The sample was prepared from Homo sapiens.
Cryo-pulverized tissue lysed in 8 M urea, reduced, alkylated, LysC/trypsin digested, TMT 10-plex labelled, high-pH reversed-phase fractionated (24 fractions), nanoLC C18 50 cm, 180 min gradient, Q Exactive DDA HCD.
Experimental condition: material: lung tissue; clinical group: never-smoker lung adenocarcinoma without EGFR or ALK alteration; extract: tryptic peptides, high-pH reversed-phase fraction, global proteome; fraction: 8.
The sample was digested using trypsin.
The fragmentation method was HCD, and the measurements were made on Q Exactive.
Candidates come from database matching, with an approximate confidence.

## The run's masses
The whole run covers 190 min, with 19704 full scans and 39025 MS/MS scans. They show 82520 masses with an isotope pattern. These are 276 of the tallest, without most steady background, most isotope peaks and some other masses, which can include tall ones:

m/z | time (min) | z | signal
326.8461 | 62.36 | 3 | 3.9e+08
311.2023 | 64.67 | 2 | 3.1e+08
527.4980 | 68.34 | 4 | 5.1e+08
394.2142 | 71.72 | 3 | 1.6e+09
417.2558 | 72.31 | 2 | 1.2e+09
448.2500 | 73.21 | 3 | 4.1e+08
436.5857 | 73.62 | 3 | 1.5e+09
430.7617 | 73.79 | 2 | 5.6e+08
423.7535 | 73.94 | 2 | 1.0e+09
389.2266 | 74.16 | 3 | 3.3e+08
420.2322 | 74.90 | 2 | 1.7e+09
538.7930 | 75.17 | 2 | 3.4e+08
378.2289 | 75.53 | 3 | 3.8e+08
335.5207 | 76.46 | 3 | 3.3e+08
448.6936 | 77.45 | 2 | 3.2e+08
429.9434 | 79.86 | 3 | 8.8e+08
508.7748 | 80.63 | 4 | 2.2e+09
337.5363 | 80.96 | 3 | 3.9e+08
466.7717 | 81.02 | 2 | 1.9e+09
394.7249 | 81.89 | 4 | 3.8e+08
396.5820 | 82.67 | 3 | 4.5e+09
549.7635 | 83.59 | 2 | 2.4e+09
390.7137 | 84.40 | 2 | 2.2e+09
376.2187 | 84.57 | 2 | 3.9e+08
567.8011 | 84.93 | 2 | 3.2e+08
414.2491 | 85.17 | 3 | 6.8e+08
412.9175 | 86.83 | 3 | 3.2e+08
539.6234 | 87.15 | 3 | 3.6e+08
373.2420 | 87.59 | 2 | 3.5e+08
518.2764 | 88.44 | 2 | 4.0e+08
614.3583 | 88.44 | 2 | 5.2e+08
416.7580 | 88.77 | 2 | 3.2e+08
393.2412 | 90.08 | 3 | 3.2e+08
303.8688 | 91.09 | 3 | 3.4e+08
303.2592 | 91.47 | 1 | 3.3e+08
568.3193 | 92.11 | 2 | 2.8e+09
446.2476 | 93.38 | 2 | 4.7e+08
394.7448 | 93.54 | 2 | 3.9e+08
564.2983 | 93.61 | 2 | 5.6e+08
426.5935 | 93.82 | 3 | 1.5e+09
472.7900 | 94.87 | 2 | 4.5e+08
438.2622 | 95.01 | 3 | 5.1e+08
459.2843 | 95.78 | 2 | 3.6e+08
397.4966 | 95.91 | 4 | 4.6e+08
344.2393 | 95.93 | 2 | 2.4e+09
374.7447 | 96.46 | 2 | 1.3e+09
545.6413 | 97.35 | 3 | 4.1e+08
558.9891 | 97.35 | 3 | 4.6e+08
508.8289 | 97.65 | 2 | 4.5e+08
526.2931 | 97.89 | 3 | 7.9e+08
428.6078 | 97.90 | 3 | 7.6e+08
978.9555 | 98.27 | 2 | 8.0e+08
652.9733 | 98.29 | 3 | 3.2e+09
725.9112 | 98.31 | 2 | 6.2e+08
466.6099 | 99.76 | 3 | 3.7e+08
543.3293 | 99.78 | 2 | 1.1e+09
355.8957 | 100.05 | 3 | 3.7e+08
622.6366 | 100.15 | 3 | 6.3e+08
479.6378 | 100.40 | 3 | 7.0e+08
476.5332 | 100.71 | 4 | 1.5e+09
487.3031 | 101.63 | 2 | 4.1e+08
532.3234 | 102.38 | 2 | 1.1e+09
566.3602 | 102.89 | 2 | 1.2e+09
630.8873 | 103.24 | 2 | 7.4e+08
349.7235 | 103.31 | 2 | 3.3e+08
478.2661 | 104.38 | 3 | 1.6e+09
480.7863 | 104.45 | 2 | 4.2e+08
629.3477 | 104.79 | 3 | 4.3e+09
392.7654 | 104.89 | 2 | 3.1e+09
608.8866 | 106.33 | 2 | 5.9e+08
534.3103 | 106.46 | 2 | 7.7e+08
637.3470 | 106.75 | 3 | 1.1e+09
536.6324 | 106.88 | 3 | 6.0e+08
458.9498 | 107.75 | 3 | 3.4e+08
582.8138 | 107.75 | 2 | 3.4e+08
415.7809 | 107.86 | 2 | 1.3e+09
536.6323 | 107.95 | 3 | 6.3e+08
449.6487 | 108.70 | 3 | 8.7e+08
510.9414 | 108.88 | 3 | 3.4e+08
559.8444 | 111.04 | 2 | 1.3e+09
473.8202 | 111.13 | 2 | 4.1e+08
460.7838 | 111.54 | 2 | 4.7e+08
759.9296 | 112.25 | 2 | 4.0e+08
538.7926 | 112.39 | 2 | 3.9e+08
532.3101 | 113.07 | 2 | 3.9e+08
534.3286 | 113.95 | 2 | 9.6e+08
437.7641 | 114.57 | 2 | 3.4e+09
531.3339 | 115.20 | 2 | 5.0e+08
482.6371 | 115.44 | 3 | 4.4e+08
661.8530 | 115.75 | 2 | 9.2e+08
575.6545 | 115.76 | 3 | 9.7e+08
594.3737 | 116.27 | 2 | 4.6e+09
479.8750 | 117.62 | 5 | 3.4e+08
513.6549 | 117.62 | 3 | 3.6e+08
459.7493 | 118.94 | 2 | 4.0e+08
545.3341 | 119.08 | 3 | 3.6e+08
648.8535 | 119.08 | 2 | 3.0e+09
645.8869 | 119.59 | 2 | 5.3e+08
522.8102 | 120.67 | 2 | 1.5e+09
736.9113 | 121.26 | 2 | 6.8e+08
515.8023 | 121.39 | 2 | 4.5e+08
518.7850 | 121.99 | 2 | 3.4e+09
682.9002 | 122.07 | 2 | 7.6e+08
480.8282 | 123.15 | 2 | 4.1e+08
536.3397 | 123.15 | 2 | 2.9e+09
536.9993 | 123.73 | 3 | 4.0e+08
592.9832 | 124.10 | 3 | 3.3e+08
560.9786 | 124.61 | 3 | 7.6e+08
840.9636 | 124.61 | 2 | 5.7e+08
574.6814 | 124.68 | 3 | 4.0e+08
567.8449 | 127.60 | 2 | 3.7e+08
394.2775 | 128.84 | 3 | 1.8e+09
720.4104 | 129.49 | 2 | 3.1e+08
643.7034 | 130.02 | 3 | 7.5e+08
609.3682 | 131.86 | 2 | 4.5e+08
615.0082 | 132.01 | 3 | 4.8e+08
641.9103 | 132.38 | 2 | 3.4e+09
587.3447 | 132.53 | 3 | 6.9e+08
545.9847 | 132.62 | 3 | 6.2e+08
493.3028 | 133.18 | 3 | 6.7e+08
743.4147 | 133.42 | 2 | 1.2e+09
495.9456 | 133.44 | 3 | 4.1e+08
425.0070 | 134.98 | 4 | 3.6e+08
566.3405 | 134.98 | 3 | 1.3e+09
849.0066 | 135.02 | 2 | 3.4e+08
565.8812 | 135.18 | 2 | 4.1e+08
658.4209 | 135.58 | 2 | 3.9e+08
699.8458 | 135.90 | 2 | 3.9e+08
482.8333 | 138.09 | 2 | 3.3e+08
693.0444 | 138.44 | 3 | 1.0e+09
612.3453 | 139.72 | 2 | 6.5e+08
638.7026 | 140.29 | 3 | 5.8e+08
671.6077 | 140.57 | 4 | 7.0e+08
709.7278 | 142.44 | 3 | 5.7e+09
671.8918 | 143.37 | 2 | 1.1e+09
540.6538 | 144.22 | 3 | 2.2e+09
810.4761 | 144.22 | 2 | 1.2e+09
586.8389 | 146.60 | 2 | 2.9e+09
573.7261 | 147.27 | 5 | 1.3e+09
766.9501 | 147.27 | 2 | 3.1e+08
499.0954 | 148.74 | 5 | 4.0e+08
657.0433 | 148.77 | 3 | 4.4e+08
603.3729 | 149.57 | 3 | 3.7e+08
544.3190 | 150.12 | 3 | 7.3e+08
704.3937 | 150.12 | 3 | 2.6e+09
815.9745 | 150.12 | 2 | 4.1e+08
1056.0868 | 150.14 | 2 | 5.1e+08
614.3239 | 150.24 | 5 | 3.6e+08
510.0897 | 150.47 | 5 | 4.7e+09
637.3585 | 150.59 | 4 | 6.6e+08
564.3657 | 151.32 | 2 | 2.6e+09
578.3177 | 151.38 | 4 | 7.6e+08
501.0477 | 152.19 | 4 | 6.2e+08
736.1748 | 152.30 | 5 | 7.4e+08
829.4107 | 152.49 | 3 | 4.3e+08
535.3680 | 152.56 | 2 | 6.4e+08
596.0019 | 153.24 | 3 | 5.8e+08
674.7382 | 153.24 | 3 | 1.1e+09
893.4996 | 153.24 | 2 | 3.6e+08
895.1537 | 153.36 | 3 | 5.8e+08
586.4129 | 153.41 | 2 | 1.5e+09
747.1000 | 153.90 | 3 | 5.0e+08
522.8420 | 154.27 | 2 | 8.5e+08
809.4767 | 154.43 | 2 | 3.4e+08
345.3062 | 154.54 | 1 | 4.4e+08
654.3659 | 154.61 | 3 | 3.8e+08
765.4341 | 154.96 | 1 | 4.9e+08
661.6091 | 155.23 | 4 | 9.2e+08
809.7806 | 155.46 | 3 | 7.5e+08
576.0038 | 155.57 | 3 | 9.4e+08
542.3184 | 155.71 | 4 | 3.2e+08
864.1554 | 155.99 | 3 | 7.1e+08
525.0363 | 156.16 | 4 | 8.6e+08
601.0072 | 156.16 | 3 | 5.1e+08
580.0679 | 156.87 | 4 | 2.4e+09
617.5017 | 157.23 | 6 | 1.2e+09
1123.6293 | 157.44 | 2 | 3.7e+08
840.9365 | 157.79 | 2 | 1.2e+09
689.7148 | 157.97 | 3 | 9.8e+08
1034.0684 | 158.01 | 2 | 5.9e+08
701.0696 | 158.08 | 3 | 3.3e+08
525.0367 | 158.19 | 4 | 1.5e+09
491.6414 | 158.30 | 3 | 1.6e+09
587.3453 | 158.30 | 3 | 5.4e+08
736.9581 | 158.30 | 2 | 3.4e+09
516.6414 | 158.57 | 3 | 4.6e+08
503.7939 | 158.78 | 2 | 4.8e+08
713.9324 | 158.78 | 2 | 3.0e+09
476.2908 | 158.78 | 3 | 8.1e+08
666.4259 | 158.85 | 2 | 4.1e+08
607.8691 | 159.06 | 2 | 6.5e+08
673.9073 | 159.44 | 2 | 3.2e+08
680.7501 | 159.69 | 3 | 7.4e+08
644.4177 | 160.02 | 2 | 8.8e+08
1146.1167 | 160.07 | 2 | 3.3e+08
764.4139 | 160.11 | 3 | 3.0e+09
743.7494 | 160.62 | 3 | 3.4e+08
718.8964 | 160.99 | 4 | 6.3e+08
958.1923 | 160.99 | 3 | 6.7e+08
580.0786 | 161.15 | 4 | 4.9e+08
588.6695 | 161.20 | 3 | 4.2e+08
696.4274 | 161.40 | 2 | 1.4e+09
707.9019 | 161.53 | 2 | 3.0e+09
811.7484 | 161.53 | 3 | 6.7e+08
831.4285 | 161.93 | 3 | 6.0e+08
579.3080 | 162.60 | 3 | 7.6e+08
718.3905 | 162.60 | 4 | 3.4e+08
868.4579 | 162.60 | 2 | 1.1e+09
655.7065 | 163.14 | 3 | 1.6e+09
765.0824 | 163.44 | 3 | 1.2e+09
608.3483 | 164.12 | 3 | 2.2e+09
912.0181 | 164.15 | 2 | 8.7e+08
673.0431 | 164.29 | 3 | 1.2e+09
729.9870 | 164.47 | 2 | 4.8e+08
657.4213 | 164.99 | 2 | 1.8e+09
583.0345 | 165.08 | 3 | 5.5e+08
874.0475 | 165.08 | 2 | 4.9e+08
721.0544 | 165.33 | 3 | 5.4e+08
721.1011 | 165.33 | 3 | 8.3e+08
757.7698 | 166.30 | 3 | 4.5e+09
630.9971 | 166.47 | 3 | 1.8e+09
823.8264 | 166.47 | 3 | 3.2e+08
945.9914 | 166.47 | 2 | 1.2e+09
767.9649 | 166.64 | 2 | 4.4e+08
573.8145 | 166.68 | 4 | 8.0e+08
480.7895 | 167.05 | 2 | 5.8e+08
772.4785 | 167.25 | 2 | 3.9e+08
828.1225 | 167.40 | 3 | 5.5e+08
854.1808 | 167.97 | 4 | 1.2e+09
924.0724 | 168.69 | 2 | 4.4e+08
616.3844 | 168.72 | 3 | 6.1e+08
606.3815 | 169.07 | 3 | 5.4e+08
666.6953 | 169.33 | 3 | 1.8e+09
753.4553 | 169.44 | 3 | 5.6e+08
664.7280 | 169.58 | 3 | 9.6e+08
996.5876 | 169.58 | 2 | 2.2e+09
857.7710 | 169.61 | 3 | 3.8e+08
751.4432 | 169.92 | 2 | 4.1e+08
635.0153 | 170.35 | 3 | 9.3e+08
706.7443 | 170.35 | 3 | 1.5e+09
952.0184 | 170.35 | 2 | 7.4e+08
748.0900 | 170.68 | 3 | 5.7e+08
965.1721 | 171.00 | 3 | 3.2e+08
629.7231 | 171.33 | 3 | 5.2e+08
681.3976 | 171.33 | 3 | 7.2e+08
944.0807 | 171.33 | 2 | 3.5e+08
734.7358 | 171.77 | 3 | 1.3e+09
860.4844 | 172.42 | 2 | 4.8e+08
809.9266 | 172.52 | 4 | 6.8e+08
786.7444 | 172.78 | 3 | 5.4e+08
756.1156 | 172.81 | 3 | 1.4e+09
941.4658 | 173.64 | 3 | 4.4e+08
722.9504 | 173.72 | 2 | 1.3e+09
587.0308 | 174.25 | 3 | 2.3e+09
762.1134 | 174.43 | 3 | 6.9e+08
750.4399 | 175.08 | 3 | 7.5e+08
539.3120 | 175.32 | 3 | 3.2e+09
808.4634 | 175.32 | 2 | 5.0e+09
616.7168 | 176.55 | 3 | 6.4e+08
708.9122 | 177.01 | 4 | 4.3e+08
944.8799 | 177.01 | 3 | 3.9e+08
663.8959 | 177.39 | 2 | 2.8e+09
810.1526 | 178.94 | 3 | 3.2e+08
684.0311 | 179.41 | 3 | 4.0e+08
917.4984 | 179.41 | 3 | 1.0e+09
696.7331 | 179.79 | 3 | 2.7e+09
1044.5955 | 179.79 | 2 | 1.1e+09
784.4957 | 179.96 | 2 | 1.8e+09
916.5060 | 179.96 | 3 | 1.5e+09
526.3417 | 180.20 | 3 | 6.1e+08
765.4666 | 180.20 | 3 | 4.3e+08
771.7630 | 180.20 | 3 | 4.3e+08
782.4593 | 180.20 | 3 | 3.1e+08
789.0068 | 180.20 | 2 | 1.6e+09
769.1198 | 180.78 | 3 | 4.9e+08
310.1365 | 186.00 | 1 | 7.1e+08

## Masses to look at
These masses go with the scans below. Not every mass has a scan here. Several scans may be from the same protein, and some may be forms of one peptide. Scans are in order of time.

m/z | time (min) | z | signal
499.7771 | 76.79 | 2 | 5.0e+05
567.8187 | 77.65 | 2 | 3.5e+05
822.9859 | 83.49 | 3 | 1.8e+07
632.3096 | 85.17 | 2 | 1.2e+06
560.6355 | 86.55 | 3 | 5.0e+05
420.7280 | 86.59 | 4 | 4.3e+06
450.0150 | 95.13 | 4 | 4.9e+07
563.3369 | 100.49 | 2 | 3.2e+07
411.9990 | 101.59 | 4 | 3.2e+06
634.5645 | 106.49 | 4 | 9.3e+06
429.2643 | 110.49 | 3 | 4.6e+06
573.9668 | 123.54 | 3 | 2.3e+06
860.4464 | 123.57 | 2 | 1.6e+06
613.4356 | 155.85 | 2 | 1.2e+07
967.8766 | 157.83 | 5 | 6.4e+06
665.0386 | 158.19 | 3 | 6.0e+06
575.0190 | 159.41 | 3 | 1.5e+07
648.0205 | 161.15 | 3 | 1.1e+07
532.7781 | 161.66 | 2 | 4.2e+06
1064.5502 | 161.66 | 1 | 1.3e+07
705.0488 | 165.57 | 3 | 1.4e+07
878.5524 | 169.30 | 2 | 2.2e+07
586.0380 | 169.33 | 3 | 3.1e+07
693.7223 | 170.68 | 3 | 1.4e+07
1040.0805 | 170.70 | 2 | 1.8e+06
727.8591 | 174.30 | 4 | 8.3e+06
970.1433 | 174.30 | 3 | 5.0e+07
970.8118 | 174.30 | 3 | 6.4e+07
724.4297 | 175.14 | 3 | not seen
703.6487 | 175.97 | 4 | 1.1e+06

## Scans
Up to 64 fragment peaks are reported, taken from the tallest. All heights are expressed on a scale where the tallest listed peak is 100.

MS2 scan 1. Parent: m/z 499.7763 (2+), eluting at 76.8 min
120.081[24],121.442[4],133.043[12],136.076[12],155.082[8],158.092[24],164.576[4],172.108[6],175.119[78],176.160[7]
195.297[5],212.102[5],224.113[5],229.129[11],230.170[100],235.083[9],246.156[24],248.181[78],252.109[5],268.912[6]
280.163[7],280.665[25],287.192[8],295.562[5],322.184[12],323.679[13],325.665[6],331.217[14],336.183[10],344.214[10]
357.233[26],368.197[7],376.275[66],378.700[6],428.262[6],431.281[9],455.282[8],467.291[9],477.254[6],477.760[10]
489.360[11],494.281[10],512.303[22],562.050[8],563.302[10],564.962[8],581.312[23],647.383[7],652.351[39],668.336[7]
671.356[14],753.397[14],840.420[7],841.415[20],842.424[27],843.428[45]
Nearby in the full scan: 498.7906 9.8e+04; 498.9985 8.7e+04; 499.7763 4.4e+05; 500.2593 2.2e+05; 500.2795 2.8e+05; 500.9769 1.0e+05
Peak assignments: 175.119 y1; 246.156 y2; 668.336 y6; 331.217 b1; 494.281 b2; 581.312 b3; 652.351 b4; 753.397 b5; 158.092 y1-NH3; 229.129 y2-NH3; 325.665 y6-H2O(2+); 563.302 b3-H2O; 136.076 imm(Y); 230.170 tag ion
Proposed peptide: (tmt)-TYSATAR
Certainty: secure
From: Cold shock domain-containing protein C2 (CSDC2, Q9Y534)

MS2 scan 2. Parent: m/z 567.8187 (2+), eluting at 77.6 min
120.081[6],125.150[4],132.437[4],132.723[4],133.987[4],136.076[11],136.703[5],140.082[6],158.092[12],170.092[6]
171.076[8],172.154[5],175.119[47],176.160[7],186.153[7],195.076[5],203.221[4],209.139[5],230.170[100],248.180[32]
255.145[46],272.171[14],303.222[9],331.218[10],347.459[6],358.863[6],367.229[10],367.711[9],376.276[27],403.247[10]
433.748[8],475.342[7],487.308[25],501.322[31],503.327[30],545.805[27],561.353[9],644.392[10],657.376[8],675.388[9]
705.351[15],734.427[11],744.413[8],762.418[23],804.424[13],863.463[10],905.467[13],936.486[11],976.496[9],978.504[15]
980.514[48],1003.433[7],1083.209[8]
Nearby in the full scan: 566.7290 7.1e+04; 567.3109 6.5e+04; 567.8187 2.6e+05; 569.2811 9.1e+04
Peak assignments: 175.119 y1; 272.171 y2; 705.351 y7; 804.424 y8; 331.218 b1; 487.308 b3; 675.388 b5; 762.418 b6; 863.463 b7; 158.092 y1-NH3; 255.145 y2-NH3; 657.376 b5-H2O; 744.413 b6-H2O; 303.222 a1; 734.427 a6; 230.170 tag ion
Proposed peptide: (tmt)-TVGSTSTPR
Certainty: secure
From: Membrane-associated tyrosine- and threonine-specific cdc2-inhibitory kinase (PKMYT1, Q99640)

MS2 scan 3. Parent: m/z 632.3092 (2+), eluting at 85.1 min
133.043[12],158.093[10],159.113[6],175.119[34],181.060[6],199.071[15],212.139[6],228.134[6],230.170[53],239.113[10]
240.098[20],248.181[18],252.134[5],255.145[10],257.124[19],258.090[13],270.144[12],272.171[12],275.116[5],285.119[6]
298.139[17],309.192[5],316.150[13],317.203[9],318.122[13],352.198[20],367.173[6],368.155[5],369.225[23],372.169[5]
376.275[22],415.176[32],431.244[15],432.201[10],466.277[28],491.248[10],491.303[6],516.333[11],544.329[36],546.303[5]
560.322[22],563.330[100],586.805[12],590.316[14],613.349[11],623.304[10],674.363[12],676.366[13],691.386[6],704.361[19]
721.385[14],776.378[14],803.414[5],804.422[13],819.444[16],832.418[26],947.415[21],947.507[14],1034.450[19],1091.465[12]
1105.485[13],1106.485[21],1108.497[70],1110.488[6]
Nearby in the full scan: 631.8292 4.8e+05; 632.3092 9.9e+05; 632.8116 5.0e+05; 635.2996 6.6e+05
Peak assignments: 175.119 y1; 432.201 y3; 947.415 y8; 317.203 b1; 431.244 b3; 544.329 b4; 704.361 b5; 832.418 b6; 158.093 y1-NH3; 318.122 y2-NH3; 415.176 y3-NH3; 516.333 a4; 676.366 a5; 804.422 a6; 623.304 p-H2O(2+); 228.134 internal GGL; 133.043 imm(C(cam)); 230.170 tag ion
Proposed peptide: (tmt)-SGGLC(cam)QPC(cam)R
Certainty: secure
From: Properdin (CFP, P27918)

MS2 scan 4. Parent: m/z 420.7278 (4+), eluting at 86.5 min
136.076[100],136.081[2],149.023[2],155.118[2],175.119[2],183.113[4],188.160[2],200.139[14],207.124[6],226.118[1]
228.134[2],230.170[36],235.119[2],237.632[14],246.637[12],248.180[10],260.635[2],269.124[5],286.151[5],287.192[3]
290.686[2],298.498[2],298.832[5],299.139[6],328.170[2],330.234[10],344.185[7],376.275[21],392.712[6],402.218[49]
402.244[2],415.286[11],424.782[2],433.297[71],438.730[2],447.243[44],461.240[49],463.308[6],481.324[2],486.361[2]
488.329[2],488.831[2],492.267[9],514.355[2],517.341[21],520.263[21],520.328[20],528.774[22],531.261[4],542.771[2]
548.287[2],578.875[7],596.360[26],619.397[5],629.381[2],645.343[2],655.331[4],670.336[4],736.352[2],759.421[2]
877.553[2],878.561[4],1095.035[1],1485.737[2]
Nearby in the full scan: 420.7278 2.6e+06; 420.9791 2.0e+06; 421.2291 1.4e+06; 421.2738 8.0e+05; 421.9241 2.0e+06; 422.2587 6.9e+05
Peak assignments: 376.275 y1; 433.297 y2; 596.360 y3; 759.421 y4; 287.192 b1; 402.218 b2; 531.261 b3; 344.185 b4(2+); 392.712 b5(2+); 461.240 b6(2+); 542.771 b7(2+); 415.286 y2-H2O; 670.336 b4-NH3; 207.124 internal PH-CO; 235.119 internal PH; 286.151 internal ER; 520.263 internal ERPH; 136.076 imm(Y); 230.170 tag ion
Proposed peptide: (tmt)-GDERPHYYGK(tmt)
Certainty: secure
From: Choline transporter-like protein 2 (SLC44A2, Q8IWA5)

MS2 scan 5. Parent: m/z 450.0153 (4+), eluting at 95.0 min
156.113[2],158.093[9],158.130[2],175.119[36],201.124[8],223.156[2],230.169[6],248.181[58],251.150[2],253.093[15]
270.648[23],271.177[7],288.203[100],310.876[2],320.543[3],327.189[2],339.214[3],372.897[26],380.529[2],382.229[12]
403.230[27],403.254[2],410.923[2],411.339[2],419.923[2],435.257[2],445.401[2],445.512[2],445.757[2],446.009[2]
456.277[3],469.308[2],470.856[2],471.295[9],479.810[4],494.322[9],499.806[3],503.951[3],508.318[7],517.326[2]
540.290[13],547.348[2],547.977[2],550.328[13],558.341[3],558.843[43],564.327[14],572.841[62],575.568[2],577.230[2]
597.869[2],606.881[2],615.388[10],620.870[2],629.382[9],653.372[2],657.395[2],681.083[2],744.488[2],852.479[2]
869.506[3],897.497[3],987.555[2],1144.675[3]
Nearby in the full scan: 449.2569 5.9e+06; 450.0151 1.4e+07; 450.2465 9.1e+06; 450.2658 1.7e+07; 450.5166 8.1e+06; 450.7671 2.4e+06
Peak assignments: 175.119 y1; 288.203 y2; 540.290 y4; 270.648 y4(2+); 653.372 y5; 327.189 y5(2+); 1144.675 b7; 572.841 b7(2+); 629.382 b8(2+); 503.951 b10(3+); 158.093 y1-NH3; 271.177 y2-NH3; 564.327 b7-NH3(2+); 620.870 b8-NH3(2+); 445.512 p-H2O(4+); 445.757 p-NH3(4+); 223.156 internal HL-CO; 251.150 internal HL; 253.093 internal DH; 230.169 tag ion; 446.009 p-NH3(4+) isotope
Proposed peptide: (tmt)-SGNLDK(tmt)ALDHLR
Certainty: uncertain
Next best: (tmt)-SGNLDK(tmt)ALHDLR (outside chance)
The peaks leave doubt about the order of one residue pair.
From: Ankyrin-1 (ANK1, P16157), if the peptide is right

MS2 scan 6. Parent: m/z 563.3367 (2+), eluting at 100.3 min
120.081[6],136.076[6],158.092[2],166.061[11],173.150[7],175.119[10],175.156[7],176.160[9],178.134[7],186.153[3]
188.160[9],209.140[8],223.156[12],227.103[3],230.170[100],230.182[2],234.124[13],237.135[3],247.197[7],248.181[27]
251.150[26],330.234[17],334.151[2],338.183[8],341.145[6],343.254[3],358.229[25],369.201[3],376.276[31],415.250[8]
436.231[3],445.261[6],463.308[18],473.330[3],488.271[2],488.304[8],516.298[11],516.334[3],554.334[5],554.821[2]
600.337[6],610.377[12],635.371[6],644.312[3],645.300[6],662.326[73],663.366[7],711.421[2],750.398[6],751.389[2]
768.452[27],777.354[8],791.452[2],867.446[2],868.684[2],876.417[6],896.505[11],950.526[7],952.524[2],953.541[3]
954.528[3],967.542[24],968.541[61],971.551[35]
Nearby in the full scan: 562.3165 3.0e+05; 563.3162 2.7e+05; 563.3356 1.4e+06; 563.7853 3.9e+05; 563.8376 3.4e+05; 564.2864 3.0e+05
Peak assignments: 376.276 y1; 610.377 y3; 768.452 y5; 358.229 b2; 516.298 b4; 750.398 b6; 330.234 a2; 488.304 a4; 554.334 p-H2O(2+); 554.821 p-NH3(2+); 120.081 imm(F); 230.170 tag ion
Proposed peptide: (tmt)-GATGSFK(tmt)
Certainty: outside chance
Next best: (tmt)-GATGFSK(tmt) (outside chance)
The peaks leave doubt about the order of one residue pair.
From: Histone H1.8 (H1-8, Q8IZA3), if the peptide is right

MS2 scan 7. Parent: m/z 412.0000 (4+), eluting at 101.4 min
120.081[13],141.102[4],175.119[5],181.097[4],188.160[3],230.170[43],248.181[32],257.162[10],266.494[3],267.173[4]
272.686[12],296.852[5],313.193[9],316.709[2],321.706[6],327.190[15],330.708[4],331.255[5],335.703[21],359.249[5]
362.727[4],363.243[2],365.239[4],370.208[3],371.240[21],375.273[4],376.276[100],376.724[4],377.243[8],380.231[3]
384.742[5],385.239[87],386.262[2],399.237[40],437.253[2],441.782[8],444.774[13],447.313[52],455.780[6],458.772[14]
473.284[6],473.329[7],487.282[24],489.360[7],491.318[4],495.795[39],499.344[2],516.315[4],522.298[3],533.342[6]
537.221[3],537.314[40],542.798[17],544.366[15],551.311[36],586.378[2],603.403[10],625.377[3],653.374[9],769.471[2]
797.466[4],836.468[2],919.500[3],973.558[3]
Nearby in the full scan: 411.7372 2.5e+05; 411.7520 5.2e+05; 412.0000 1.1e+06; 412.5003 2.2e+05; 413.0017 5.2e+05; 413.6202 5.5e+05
Peak assignments: 376.276 y1; 447.313 y2; 544.366 y3; 272.686 y3(2+); 377.243 b1; 533.342 b2; 267.173 b2(2+); 335.703 b3(2+); 769.471 b4; 385.239 b4(2+); 257.162 b4(3+); 458.772 b5(2+); 973.558 b6; 487.282 b6(2+); 551.311 b7(2+); 359.249 y1-NH3; 516.315 b2-NH3; 653.374 b3-NH3; 327.190 b3-NH3(2+); 376.724 b4-NH3(2+); 542.798 b7-NH3(2+); 120.081 imm(F); 230.170 tag ion
Proposed peptide: (tmt)-FRHVFGQPAK(tmt)
Certainty: secure
From: Coronin-1A (CORO1A, P31146)

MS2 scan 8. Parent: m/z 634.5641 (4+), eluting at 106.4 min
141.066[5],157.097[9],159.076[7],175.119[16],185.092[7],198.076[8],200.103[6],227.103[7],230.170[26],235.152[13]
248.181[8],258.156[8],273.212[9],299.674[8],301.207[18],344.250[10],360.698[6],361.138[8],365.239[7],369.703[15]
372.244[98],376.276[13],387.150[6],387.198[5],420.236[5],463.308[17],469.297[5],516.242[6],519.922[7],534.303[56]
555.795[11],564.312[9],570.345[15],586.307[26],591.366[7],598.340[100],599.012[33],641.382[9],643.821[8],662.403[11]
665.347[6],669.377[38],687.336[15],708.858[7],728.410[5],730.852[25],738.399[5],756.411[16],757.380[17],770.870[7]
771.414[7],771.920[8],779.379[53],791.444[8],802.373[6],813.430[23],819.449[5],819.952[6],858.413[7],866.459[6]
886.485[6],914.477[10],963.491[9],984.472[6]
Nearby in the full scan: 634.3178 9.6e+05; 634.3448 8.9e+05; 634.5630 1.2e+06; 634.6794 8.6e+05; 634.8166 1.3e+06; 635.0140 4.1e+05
Peak assignments: 175.119 y1; 301.207 b1; 372.244 b2; 469.297 b3; 598.340 b4; 669.377 b5; 756.411 b6; 813.430 b7; 914.477 b8; 258.156 y2-CH4SO; 387.198 y3-CH4SO; 516.242 y4-CH4SO; 802.373 y14-H2O(2+); 738.399 b6-H2O; 273.212 a1; 344.250 a2; 570.345 a4; 641.382 a5; 728.410 a6; 886.485 a8; 361.138 internal SSDA; 387.150 internal PSSD; 230.170 tag ion
Proposed peptide: (tmt)-AAPEASGTPSSDAVSRLEEEM(ox)R
Certainty: probable
From: Coronin-1A (CORO1A, P31146)

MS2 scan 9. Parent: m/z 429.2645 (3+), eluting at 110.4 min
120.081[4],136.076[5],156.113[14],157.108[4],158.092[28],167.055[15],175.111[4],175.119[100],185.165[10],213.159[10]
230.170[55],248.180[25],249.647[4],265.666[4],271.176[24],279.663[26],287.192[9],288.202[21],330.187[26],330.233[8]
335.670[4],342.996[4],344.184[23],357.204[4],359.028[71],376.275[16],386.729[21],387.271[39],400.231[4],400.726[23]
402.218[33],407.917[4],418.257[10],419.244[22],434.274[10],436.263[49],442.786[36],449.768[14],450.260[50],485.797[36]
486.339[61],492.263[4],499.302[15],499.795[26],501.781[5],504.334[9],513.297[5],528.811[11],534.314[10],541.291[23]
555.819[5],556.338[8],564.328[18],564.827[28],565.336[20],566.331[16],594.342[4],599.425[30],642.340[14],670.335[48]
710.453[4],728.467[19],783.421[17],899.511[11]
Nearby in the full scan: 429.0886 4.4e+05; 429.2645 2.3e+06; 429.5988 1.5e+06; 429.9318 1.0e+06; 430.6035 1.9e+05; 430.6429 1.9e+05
Peak assignments: 175.119 y1; 288.202 y2; 387.271 y3; 486.339 y4; 599.425 y5; 728.467 y6; 442.786 y7(2+); 287.192 b1; 402.218 b2; 279.663 b3(2+); 344.184 b4(2+); 400.726 b5(2+); 899.511 b6; 450.260 b6(2+); 499.795 b7(2+); 556.338 b8(2+); 157.108 y1-H2O; 158.092 y1-NH3; 271.176 y2-NH3; 710.453 y6-H2O; 434.274 y7-NH3(2+); 541.291 b3-NH3; 670.335 b4-NH3; 335.670 b4-NH3(2+); 783.421 b5-NH3; 185.165 internal LV-CO; 213.159 internal LV; 230.170 tag ion
Proposed peptide: (tmt)-GDRELVVLR
Certainty: secure
From: Ankyrin-1 (ANK1, P16157)

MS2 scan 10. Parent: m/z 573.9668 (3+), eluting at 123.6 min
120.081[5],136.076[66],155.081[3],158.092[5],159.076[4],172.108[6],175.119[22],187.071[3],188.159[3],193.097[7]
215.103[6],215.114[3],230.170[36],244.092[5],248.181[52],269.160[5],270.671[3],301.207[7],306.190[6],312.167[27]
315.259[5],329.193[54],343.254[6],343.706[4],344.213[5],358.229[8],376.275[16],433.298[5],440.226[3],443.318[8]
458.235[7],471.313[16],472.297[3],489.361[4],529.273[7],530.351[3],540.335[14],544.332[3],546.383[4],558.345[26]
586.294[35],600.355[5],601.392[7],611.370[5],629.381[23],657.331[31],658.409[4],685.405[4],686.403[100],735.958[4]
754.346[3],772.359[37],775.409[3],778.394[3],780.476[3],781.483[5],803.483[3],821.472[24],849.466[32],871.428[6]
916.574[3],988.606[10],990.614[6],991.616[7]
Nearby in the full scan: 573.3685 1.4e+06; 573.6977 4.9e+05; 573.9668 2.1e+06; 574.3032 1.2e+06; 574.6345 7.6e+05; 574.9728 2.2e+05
Peak assignments: 175.119 y1; 329.193 y3; 458.235 y4; 529.273 y5; 586.294 y6; 657.331 y7; 772.359 y8; 871.428 y9; 301.207 b1; 358.229 b2; 471.313 b3; 558.345 b4; 629.381 b5; 686.403 b6; 849.466 b7; 158.092 y1-NH3; 215.114 y2-NH3; 312.167 y3-NH3; 440.226 y4-H2O; 754.346 y8-H2O; 540.335 b4-H2O; 611.370 b5-H2O; 443.318 a3; 530.351 a4; 658.409 a6; 821.472 a7; 155.081 internal PG; 159.076 internal SA; 187.071 internal DA; 215.103 internal VD; 244.092 internal DAG; 136.076 imm(Y); 230.170 tag ion
Proposed peptide: (tmt)-AGLSAGYVDAGAEPGR
Certainty: secure
From: Lysophospholipid acyltransferase LPCAT4 (LPCAT4, Q643R3)

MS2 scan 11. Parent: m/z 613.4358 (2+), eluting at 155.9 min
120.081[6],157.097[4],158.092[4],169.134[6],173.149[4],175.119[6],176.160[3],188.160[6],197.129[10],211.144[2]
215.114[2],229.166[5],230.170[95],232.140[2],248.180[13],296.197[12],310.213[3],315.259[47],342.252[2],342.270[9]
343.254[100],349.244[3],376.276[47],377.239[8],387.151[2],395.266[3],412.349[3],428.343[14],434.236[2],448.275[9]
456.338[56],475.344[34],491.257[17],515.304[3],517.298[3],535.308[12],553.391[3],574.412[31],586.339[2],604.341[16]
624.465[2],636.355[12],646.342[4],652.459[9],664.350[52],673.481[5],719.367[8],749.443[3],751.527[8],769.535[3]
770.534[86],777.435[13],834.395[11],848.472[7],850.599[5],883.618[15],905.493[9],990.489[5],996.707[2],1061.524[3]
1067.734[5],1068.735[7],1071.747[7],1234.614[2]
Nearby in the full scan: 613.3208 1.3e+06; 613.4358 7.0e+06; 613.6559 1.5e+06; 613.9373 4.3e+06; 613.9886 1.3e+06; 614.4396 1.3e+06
Peak assignments: 376.276 y1; 475.344 y2; 574.412 y3; 673.481 y4; 770.534 y5; 883.618 y6; 343.254 b1; 456.338 b2; 553.391 b3; 652.459 b4; 751.527 b5; 850.599 b6; 315.259 a1; 428.343 a2; 624.465 a4; 169.134 internal PV-CO; 197.129 internal PV; 211.144 internal IP; 296.197 internal PVV; 310.213 internal IPV; 395.266 internal PVVV; 230.170 tag ion
Proposed peptide: (tmt)-IIPVVVK(tmt)
Certainty: secure
From: N-terminal kinase-like protein (SCYL1, Q96KG9)
Apparently also in the isolation window: (tmt)-FASEIAGVDDLGTTGR, 3+, precursor 613.32. Ions: 175.119 y1; 232.140 y2; 434.236 y4; 448.275 b2; 491.257 y5; 535.308 b3; 604.341 y6; 664.350 b4; 719.367 y7; 777.435 b5; 834.395 y8; 848.472 b6; 905.493 b7; 990.489 y10; 1061.524 y11; 1234.614 b10

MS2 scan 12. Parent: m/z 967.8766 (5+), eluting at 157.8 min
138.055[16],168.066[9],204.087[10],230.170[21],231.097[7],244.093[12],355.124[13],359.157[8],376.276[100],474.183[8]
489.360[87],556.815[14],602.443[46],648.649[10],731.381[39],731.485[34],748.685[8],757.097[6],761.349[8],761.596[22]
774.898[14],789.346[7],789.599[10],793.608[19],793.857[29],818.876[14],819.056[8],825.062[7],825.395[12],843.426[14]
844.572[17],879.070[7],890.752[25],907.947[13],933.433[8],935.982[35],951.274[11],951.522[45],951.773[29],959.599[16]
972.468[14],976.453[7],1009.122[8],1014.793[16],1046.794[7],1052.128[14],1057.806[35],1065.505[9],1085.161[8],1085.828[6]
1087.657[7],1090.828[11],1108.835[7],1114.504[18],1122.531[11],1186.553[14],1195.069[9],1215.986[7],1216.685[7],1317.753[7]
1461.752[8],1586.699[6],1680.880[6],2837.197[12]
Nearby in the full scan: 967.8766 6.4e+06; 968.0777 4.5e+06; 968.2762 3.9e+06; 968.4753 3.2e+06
Peak assignments: 376.276 y1; 489.360 y2; 602.443 y3; 731.485 y4; 844.572 y5; 959.599 y6; 1087.657 y7; 1317.753 y9; 556.815 b7(2+); 1461.752 b10; 731.381 b10(2+); 774.898 b11(2+); 843.426 b12(2+); 907.947 b13(2+); 972.468 b14(2+); 648.649 b14(3+); 1065.505 b15(2+); 1122.531 b16(2+); 748.685 b16(3+); 1186.553 b17(2+); 231.097 internal TE; 244.093 internal QD; 359.157 internal TEQ; 474.183 internal TEQD; 230.170 tag ion
Proposed peptide: (tmt)-QREEQLVSFDSHEEWNQM(ox)QSQEDEVAITEQDLELIK(tmt)
Certainty: secure
From: Syntaxin-12 (STX12, Q86Y82)

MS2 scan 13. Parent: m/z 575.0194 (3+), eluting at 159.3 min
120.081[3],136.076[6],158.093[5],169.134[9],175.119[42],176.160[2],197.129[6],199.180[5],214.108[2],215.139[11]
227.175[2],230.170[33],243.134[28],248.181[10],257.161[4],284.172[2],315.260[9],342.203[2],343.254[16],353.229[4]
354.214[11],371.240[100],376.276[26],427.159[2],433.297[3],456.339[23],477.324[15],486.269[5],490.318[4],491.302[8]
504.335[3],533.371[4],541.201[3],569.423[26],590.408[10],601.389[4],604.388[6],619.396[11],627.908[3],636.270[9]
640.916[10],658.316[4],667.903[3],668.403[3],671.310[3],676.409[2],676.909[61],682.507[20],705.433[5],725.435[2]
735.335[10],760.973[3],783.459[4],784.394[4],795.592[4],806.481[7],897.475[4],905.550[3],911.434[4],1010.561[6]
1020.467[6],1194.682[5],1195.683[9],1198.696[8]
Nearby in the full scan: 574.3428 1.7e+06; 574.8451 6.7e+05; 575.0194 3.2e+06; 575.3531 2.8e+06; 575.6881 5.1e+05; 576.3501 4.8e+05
Peak assignments: 175.119 y1; 371.240 y3; 486.269 y4; 658.316 y6; 343.254 b1; 456.339 b2; 569.423 b3; 682.507 b4; 795.592 b5; 533.371 b7(2+); 619.396 b9(2+); 676.909 b10(2+); 725.435 b11(2+); 158.093 y1-NH3; 257.161 y2-NH3; 353.229 y3-H2O; 354.214 y3-NH3; 911.434 y8-NH3; 667.903 b10-H2O(2+); 315.260 a1; 169.134 internal PV-CO; 197.129 internal PV; 199.180 internal LL-CO; 227.175 internal LL; 230.170 tag ion; 668.403 b10-H2O(2+) isotope
Proposed peptide: (tmt)-LLLLLNRGDDPVR
Certainty: secure
From: NCK-interacting protein with SH3 domain (NCKIPSD, Q9NZQ3)

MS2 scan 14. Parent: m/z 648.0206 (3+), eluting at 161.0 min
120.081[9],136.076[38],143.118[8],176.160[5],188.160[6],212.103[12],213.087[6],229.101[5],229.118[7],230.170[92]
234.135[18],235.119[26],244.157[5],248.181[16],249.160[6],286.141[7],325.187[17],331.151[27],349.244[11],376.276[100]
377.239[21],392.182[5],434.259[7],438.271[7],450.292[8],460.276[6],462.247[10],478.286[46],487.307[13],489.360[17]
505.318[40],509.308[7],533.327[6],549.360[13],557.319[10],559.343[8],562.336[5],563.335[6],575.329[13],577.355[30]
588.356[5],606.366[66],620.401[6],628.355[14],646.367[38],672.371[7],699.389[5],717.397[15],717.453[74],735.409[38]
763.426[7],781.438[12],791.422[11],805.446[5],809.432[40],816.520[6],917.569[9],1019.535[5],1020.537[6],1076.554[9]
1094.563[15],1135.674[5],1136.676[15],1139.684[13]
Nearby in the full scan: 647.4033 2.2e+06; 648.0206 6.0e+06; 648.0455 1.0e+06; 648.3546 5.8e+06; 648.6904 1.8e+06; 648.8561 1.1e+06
Peak assignments: 376.276 y1; 505.318 y2; 606.366 y3; 735.409 y4; 1020.537 y7; 235.119 b2; 462.247 b4; 575.329 b5; 646.367 b6; 809.432 b7; 1094.563 b10; 487.307 y2-H2O; 244.157 y2-H2O(2+); 588.356 y3-H2O; 717.397 y4-H2O; 331.151 b3-H2O; 557.319 b5-H2O; 628.355 b6-H2O; 791.422 b7-H2O; 1019.535 b9-H2O; 1076.554 b10-H2O; 781.438 a7; 212.103 internal PN; 229.118 internal ID; 286.141 internal IDG; 325.187 internal PNI; 392.182 internal YID; 438.271 internal PNIL; 509.308 internal PNILA; 672.371 internal PNILAY; 136.076 imm(Y); 230.170 tag ion
Proposed peptide: HPNILAYIDGLETEK(tmt)
Certainty: secure
From: N-terminal kinase-like protein (SCYL1, Q96KG9)

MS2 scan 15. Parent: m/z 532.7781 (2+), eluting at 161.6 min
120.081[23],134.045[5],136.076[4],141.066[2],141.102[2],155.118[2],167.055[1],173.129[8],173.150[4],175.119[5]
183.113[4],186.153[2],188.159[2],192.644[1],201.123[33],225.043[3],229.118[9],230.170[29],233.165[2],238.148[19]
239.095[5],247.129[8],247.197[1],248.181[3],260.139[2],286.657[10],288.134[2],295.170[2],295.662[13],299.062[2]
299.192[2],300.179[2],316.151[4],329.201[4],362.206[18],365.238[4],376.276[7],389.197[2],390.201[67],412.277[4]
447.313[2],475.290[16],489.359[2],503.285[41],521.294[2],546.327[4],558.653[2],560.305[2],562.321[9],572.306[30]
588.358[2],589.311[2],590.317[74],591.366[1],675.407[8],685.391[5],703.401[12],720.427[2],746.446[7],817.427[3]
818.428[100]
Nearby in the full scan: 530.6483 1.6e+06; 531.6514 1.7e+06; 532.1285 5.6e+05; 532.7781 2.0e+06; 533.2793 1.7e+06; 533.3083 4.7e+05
Peak assignments: 134.045 y1; 247.129 y2; 390.201 b1; 503.285 b2; 590.317 b3; 703.401 b4; 818.428 b5; 229.118 y2-H2O; 572.306 b3-H2O; 685.391 b4-H2O; 362.206 a1; 475.290 a2; 562.321 a3; 675.407 a4; 173.129 internal IS-CO; 183.113 internal IS-H2O; 201.123 internal IS; 316.151 internal SID; 230.170 tag ion
Proposed peptide: (tmt)-C(cam)ISIDLD
Certainty: secure
From: Gremlin-1 (GREM1, O60565)

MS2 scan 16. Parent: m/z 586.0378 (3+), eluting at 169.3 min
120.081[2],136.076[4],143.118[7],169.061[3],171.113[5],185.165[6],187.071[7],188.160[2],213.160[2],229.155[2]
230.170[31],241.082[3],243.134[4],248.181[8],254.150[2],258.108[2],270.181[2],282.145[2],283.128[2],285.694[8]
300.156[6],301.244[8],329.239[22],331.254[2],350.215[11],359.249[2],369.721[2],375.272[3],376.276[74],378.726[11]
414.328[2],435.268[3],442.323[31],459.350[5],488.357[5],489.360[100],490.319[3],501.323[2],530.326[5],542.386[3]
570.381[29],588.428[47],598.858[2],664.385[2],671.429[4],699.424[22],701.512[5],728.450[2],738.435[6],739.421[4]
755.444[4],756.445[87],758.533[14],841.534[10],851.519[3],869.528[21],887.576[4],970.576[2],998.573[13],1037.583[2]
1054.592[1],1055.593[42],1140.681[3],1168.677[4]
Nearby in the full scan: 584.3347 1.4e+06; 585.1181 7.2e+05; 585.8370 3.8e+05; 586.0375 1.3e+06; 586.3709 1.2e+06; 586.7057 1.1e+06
Peak assignments: 376.276 y1; 489.360 y2; 588.428 y3; 701.512 y4; 758.533 y5; 887.576 y6; 329.239 b1; 442.323 b2; 570.381 b3; 699.424 b4; 756.445 b5; 869.528 b6; 998.573 b7; 1055.593 b8; 1168.677 b9; 359.249 y1-NH3; 738.435 b5-H2O; 739.421 b5-NH3; 851.519 b6-H2O; 1037.583 b8-H2O; 301.244 a1; 414.328 a2; 542.386 a3; 671.429 a4; 728.450 a5; 841.534 a6; 970.576 a7; 1140.681 a9; 143.118 internal GL-CO; 169.061 internal EG-H2O; 171.113 internal GL; 185.165 internal LV-CO; 187.071 internal EG; 213.160 internal LV; 243.134 internal LE; 258.108 internal QE; 270.181 internal GLV; 282.145 internal EGL-H2O; 300.156 internal EGL; 230.170 tag ion
Proposed peptide: (tmt)-VIQEGLEGLVLK(tmt)
Certainty: secure
From: DNA ligase 3 (LIG3, P49916)

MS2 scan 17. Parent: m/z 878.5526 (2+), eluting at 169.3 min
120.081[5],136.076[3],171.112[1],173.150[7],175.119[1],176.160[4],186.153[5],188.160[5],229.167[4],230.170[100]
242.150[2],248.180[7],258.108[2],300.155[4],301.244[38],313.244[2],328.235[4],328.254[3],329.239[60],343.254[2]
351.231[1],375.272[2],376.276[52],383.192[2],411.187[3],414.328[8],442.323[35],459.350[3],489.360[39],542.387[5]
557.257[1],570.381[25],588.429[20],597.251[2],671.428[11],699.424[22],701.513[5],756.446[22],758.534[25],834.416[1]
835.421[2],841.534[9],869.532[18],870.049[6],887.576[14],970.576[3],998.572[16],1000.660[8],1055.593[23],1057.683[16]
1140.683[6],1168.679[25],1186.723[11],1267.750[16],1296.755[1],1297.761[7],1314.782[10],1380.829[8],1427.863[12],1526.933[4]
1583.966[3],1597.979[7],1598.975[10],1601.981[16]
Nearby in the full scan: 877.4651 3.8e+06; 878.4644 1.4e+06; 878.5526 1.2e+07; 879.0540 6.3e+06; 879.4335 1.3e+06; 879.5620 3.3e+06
Same neutral mass as scan 16, at another charge and at about the same time. The peaks in common include that scan's b8, b9, y1, y2, y3, y4, y5 and y6.
Peak assignments: 376.276 y1; 489.360 y2; 588.429 y3; 701.513 y4; 758.534 y5; 887.576 y6; 1000.660 y7; 1057.683 y8; 1186.723 y9; 1314.782 y10; 1427.863 y11; 329.239 b1; 442.323 b2; 570.381 b3; 699.424 b4; 756.446 b5; 869.532 b6; 998.572 b7; 1055.593 b8; 1168.679 b9; 1267.750 b10; 1380.829 b11; 1297.761 y10-NH3; 301.244 a1; 414.328 a2; 542.387 a3; 671.428 a4; 841.534 a6; 970.576 a7; 1140.683 a9; 171.112 internal GL; 242.150 internal IQ; 258.108 internal QE; 300.155 internal EGL; 230.170 tag ion
Proposed peptide: (tmt)-VIQEGLEGLVLK(tmt)
Certainty: secure
From: DNA ligase 3 (LIG3, P49916)

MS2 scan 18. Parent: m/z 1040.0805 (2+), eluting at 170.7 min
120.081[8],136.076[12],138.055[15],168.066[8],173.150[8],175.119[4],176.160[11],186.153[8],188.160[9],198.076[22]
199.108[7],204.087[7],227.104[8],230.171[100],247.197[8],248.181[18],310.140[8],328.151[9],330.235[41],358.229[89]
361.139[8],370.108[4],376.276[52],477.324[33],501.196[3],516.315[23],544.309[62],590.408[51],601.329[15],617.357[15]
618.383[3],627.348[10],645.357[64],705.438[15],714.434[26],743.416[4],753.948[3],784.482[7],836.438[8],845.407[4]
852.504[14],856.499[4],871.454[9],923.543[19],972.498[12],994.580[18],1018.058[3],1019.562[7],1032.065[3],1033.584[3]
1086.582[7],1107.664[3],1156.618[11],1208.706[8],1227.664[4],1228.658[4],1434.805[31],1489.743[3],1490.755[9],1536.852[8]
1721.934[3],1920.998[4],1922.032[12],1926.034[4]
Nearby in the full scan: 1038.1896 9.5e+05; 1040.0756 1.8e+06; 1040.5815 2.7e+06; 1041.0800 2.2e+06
Peak assignments: 376.276 y1; 477.324 y2; 590.408 y3; 705.438 y4; 852.504 y5; 923.543 y6; 994.580 y7; 1107.664 y8; 1208.706 y9; 1434.805 y11; 1721.934 y13; 358.229 b1; 544.309 b2; 645.357 b3; 871.454 b5; 972.498 b6; 1156.618 b8; 1227.664 b9; 1489.743 b11; 627.348 b3-H2O; 330.235 a1; 516.315 a2; 617.357 a3; 199.108 internal TP; 227.104 internal PE; 310.140 internal TPE-H2O; 328.151 internal TPE; 120.081 imm(F); 230.171 tag ion; 1228.658 b9 isotope
Proposed peptide: (tmt)-QWTPETLAAFDLTK(tmt)
Certainty: secure
From: BRO1 domain-containing protein BROX (BROX, Q5VW32)

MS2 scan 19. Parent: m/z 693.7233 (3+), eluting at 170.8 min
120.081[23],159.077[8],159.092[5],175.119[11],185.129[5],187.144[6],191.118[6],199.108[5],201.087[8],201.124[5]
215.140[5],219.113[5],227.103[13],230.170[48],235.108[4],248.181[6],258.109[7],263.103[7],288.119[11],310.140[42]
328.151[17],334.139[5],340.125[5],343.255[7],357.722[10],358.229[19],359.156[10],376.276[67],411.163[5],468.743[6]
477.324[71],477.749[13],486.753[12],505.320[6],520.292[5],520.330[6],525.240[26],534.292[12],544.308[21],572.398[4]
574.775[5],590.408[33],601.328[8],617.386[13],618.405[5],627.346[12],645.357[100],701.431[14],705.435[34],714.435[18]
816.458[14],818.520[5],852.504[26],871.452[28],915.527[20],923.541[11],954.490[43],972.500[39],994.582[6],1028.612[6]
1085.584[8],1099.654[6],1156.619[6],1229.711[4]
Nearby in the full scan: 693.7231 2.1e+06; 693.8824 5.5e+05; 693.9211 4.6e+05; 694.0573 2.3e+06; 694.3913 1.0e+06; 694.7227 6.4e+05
Same neutral mass as scan 18, in a different charge state and at about the same time. The peaks in common include that scan's b8, y1, y2, y3, y4, y5, y6 and y7.
Peak assignments: 376.276 y1; 477.324 y2; 590.408 y3; 705.435 y4; 852.504 y5; 923.541 y6; 994.582 y7; 358.229 b1; 544.308 b2; 645.357 b3; 871.452 b5; 972.500 b6; 1085.584 b7; 1156.619 b8; 572.398 y3-H2O; 627.346 b3-H2O; 954.490 b6-H2O; 185.129 internal LA; 187.144 internal TL-CO; 191.118 internal AF-CO; 199.108 internal TP; 215.140 internal TL; 219.113 internal AF; 227.103 internal PE; 235.108 internal FD-CO; 263.103 internal FD; 310.140 internal TPE-H2O; 328.151 internal TPE; 334.139 internal AFD; 120.081 imm(F); 159.092 imm(W); 230.170 tag ion
Proposed peptide: (tmt)-QWTPETLAAFDLTK(tmt)
Certainty: secure
From: BRO1 domain-containing protein BROX (BROX, Q5VW32)

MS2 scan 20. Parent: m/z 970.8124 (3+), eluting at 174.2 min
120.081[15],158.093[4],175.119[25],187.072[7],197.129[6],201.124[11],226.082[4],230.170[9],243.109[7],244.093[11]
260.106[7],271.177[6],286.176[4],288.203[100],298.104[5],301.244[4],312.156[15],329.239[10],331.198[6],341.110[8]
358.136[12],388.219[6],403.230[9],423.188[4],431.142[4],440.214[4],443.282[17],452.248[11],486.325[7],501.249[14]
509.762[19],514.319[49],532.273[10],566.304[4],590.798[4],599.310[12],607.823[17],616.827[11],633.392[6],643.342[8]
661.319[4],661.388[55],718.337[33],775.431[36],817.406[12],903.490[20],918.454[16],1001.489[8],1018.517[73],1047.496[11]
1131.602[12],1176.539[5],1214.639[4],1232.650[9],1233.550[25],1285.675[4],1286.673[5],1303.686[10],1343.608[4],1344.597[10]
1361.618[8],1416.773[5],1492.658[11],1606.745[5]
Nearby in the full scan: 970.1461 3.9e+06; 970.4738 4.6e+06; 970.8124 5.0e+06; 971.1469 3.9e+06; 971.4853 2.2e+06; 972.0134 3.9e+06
Peak assignments: 175.119 y1; 288.203 y2; 403.230 y3; 532.273 y4; 661.319 y5; 718.337 y6; 817.406 y7; 918.454 y8; 1047.496 y9; 1176.539 y10; 1233.550 y11; 1361.618 y12; 1492.658 y13; 329.239 b1; 443.282 b2; 514.319 b3; 661.388 b4; 775.431 b5; 903.490 b6; 1018.517 b7; 1131.602 b8; 1232.650 b9; 1303.686 b10; 1416.773 b11; 158.093 y1-NH3; 271.177 y2-NH3; 1343.608 y12-H2O; 1344.597 y12-NH3; 1001.489 b7-NH3; 1214.639 b9-H2O; 1285.675 b10-H2O; 301.244 a1; 486.325 a3; 633.392 a4; 187.072 internal GE; 201.124 internal TV; 243.109 internal NQ; 244.093 internal QD; 260.106 internal MQ; 286.176 internal ITA; 358.136 internal NQD; 431.142 internal GEED; 120.081 imm(F); 230.170 tag ion; 1286.673 b10-H2O isotope
Proposed peptide: (tmt)-VNAFNQDITALMQGEETVGEEDIR as its M+2 isotope
Certainty: secure
From: Interferon-induced GTP-binding protein Mx1 (MX1, P20591)

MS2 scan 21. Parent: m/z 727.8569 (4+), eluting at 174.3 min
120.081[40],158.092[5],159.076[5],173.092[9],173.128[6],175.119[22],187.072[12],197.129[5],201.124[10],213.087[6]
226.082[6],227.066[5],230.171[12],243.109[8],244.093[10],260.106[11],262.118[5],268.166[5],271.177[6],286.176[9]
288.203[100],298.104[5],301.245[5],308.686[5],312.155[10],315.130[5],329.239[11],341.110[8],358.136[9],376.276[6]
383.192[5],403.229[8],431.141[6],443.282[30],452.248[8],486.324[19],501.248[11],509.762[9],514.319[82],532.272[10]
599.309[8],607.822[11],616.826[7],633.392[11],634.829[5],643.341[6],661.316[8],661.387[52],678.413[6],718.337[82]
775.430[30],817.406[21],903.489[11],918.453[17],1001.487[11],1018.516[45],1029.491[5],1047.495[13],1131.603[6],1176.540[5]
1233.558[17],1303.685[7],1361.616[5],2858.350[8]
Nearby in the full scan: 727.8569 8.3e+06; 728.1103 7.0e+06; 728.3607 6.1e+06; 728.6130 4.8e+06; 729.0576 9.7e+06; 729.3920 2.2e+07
Peak assignments: 175.119 y1; 288.203 y2; 403.229 y3; 532.272 y4; 661.316 y5; 718.337 y6; 817.406 y7; 918.453 y8; 1047.495 y9; 1176.540 y10; 1233.558 y11; 1361.616 y12; 329.239 b1; 443.282 b2; 514.319 b3; 661.387 b4; 775.430 b5; 903.489 b6; 1018.516 b7; 1131.603 b8; 1303.685 b10; 158.092 y1-NH3; 271.177 y2-NH3; 1029.491 y9-H2O; 1001.487 b7-NH3; 301.245 a1; 486.324 a3; 633.392 a4; 159.076 internal GE-CO; 173.092 internal TA; 173.128 internal TV-CO; 187.072 internal GE; 201.124 internal TV; 243.109 internal NQ; 244.093 internal QD; 260.106 internal MQ; 262.118 internal FN; 268.166 internal ITA-H2O; 286.176 internal ITA; 315.130 internal QGE; 358.136 internal NQD; 431.141 internal GEED; 120.081 imm(F); 230.171 tag ion
Proposed peptide: (tmt)-VNAFNQDITALMQGEETVGEEDIR
Certainty: secure
From: Interferon-induced GTP-binding protein Mx1 (MX1, P20591)

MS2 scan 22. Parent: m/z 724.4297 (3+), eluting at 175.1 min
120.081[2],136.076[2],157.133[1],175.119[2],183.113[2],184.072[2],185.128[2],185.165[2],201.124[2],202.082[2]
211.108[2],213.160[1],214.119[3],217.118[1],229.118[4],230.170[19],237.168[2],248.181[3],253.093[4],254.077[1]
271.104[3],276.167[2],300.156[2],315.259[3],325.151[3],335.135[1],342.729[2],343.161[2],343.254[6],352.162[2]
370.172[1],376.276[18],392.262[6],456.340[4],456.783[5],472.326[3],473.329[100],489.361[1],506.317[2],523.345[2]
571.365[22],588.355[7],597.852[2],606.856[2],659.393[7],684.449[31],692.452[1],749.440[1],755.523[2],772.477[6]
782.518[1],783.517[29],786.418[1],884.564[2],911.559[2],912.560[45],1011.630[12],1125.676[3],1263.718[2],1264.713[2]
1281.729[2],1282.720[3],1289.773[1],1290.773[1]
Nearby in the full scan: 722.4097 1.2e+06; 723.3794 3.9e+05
Peak assignments: 376.276 y1; 473.329 y2; 237.168 y2(2+); 588.355 y3; 659.393 y4; 772.477 y5; 343.254 b1; 456.340 b2; 571.365 b3; 684.449 b4; 783.517 b5; 912.560 b6; 1011.630 b7; 1125.676 b8; 1281.729 b10-H2O; 1282.720 b10-NH3; 315.259 a1; 755.523 a5; 884.564 a6; 157.133 internal LA-CO; 184.072 internal NS-H2O; 185.128 internal LA; 185.165 internal LV-CO; 201.124 internal LD-CO; 202.082 internal NS; 213.160 internal LV; 214.119 internal VN; 229.118 internal LD; 300.156 internal LAD; 325.151 internal EVN-H2O; 343.161 internal EVN; 230.170 tag ion
Proposed peptide: (tmt)-LLDLVEVNSSVLADPK(tmt) as its M+1 isotope
Certainty: secure
From: Methionyl-tRNA formyltransferase, mitochondrial (MTFMT, Q96DP5)

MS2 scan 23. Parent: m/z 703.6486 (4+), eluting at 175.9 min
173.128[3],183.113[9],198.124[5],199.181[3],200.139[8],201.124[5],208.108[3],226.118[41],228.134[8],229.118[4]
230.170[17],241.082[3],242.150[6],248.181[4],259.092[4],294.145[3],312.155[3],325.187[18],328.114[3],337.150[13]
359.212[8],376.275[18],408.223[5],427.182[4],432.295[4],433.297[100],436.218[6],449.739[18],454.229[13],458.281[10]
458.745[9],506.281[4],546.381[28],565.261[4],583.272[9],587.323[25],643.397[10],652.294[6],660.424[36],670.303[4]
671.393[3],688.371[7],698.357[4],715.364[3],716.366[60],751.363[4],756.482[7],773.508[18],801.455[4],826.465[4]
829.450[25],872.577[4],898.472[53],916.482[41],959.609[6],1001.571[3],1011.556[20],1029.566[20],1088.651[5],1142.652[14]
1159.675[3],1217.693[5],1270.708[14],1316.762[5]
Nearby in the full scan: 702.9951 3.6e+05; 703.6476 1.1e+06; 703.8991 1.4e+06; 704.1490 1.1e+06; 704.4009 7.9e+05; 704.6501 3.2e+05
Peak assignments: 376.275 y1; 433.297 y2; 546.381 y3; 660.424 y4; 773.508 y5; 872.577 y6; 959.609 y7; 1088.651 y8; 1217.693 y9; 1316.762 y10; 359.212 b1; 458.281 b2; 587.323 b3; 716.366 b4; 829.450 b5; 916.482 b6; 1029.566 b7; 1142.652 b8; 1270.708 b9; 643.397 y4-NH3; 756.482 y5-NH3; 826.465 y13-H2O(2+); 698.357 b4-H2O; 898.472 b6-H2O; 1011.556 b7-H2O; 688.371 a4; 801.455 a5; 1001.571 a7; 173.128 internal IS-CO; 183.113 internal IS-H2O; 198.124 internal QP-CO; 200.139 internal QV-CO; 201.124 internal IS; 226.118 internal QP; 228.134 internal QV; 229.118 internal VE; 241.082 internal EE-H2O; 242.150 internal LQ; 259.092 internal EE; 325.187 internal PQV; 454.229 internal PQVE; 583.272 internal PQVEE; 670.303 internal PQVEES; 230.170 tag ion
Proposed peptide: (tmt)-EVEEISLLQPQVEESVLNLGK(tmt)
Certainty: secure
From: Nucleolar protein 56 (NOP56, O00567)

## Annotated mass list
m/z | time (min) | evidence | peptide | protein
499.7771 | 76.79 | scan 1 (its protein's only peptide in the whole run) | (tmt)-TYSATAR | CSDC2 (rests on one peptide)
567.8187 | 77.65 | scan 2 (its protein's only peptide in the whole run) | (tmt)-TVGSTSTPR | PKMYT1 (rests on one peptide)
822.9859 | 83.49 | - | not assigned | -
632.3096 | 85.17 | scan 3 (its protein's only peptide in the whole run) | (tmt)-SGGLC(cam)QPC(cam)R | CFP (rests on one peptide)
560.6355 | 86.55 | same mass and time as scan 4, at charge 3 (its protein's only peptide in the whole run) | (tmt)-GDERPHYYGK(tmt) | SLC44A2 (rests on one peptide)
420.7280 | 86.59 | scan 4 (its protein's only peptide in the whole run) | (tmt)-GDERPHYYGK(tmt) | SLC44A2 (rests on one peptide)
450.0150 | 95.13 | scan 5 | (tmt)-SGNLDK(tmt)ALDHLR (uncertain) | ANK1, if the peptide is right
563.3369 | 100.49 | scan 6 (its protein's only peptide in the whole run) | (tmt)-GATGSFK(tmt) (only a guess) | H1-8, if the peptide is right (rests on one peptide)
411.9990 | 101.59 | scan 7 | (tmt)-FRHVFGQPAK(tmt) | CORO1A
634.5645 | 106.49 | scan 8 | (tmt)-AAPEASGTPSSDAVSRLEEEM(ox)R | CORO1A
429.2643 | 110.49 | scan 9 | (tmt)-GDRELVVLR | ANK1
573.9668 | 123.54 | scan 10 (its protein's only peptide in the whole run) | (tmt)-AGLSAGYVDAGAEPGR | LPCAT4 (rests on one peptide)
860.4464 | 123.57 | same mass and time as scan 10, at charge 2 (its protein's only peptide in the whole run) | (tmt)-AGLSAGYVDAGAEPGR | LPCAT4 (rests on one peptide)
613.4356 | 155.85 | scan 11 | (tmt)-IIPVVVK(tmt) | SCYL1
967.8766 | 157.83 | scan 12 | (tmt)-QREEQLVSFDSHEEWNQM(ox)QSQEDEVAITEQDLELIK(tmt) | STX12
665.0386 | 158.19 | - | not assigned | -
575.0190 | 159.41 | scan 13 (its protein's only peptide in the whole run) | (tmt)-LLLLLNRGDDPVR | NCKIPSD (rests on one peptide)
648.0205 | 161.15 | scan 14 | HPNILAYIDGLETEK(tmt) | SCYL1
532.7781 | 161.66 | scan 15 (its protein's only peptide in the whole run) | (tmt)-C(cam)ISIDLD | GREM1 (rests on one peptide)
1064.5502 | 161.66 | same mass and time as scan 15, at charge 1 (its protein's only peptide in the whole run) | (tmt)-C(cam)ISIDLD | GREM1 (rests on one peptide)
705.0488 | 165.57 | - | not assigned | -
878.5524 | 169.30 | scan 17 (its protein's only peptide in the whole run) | (tmt)-VIQEGLEGLVLK(tmt) | LIG3 (rests on one peptide)
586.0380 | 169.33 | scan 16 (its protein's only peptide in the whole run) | (tmt)-VIQEGLEGLVLK(tmt) | LIG3 (rests on one peptide)
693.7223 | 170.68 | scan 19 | (tmt)-QWTPETLAAFDLTK(tmt) | BROX
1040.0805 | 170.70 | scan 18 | (tmt)-QWTPETLAAFDLTK(tmt) | BROX
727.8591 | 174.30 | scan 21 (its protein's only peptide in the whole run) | (tmt)-VNAFNQDITALMQGEETVGEEDIR | MX1 (rests on one peptide)
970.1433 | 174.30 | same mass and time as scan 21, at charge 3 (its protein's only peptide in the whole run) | (tmt)-VNAFNQDITALMQGEETVGEEDIR | MX1 (rests on one peptide)
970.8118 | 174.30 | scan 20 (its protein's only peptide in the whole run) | (tmt)-VNAFNQDITALMQGEETVGEEDIR as its M+2 isotope | MX1 (rests on one peptide)
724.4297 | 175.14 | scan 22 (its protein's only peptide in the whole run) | (tmt)-LLDLVEVNSSVLADPK(tmt) as its M+1 isotope | MTFMT (rests on one peptide)
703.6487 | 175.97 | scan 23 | (tmt)-EVEEISLLQPQVEESVLNLGK(tmt) | NOP56

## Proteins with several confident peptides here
- Scans 7 and 8: 2 peptides of Coronin-1A (CORO1A, P31146). These scans cover residues 11-20 and 417-438 of its 461 residues.
- Scans 11 and 14: 2 peptides of N-terminal kinase-like protein (SCYL1, Q96KG9). These scans cover residues 73-87 and 350-356 of its 808 residues.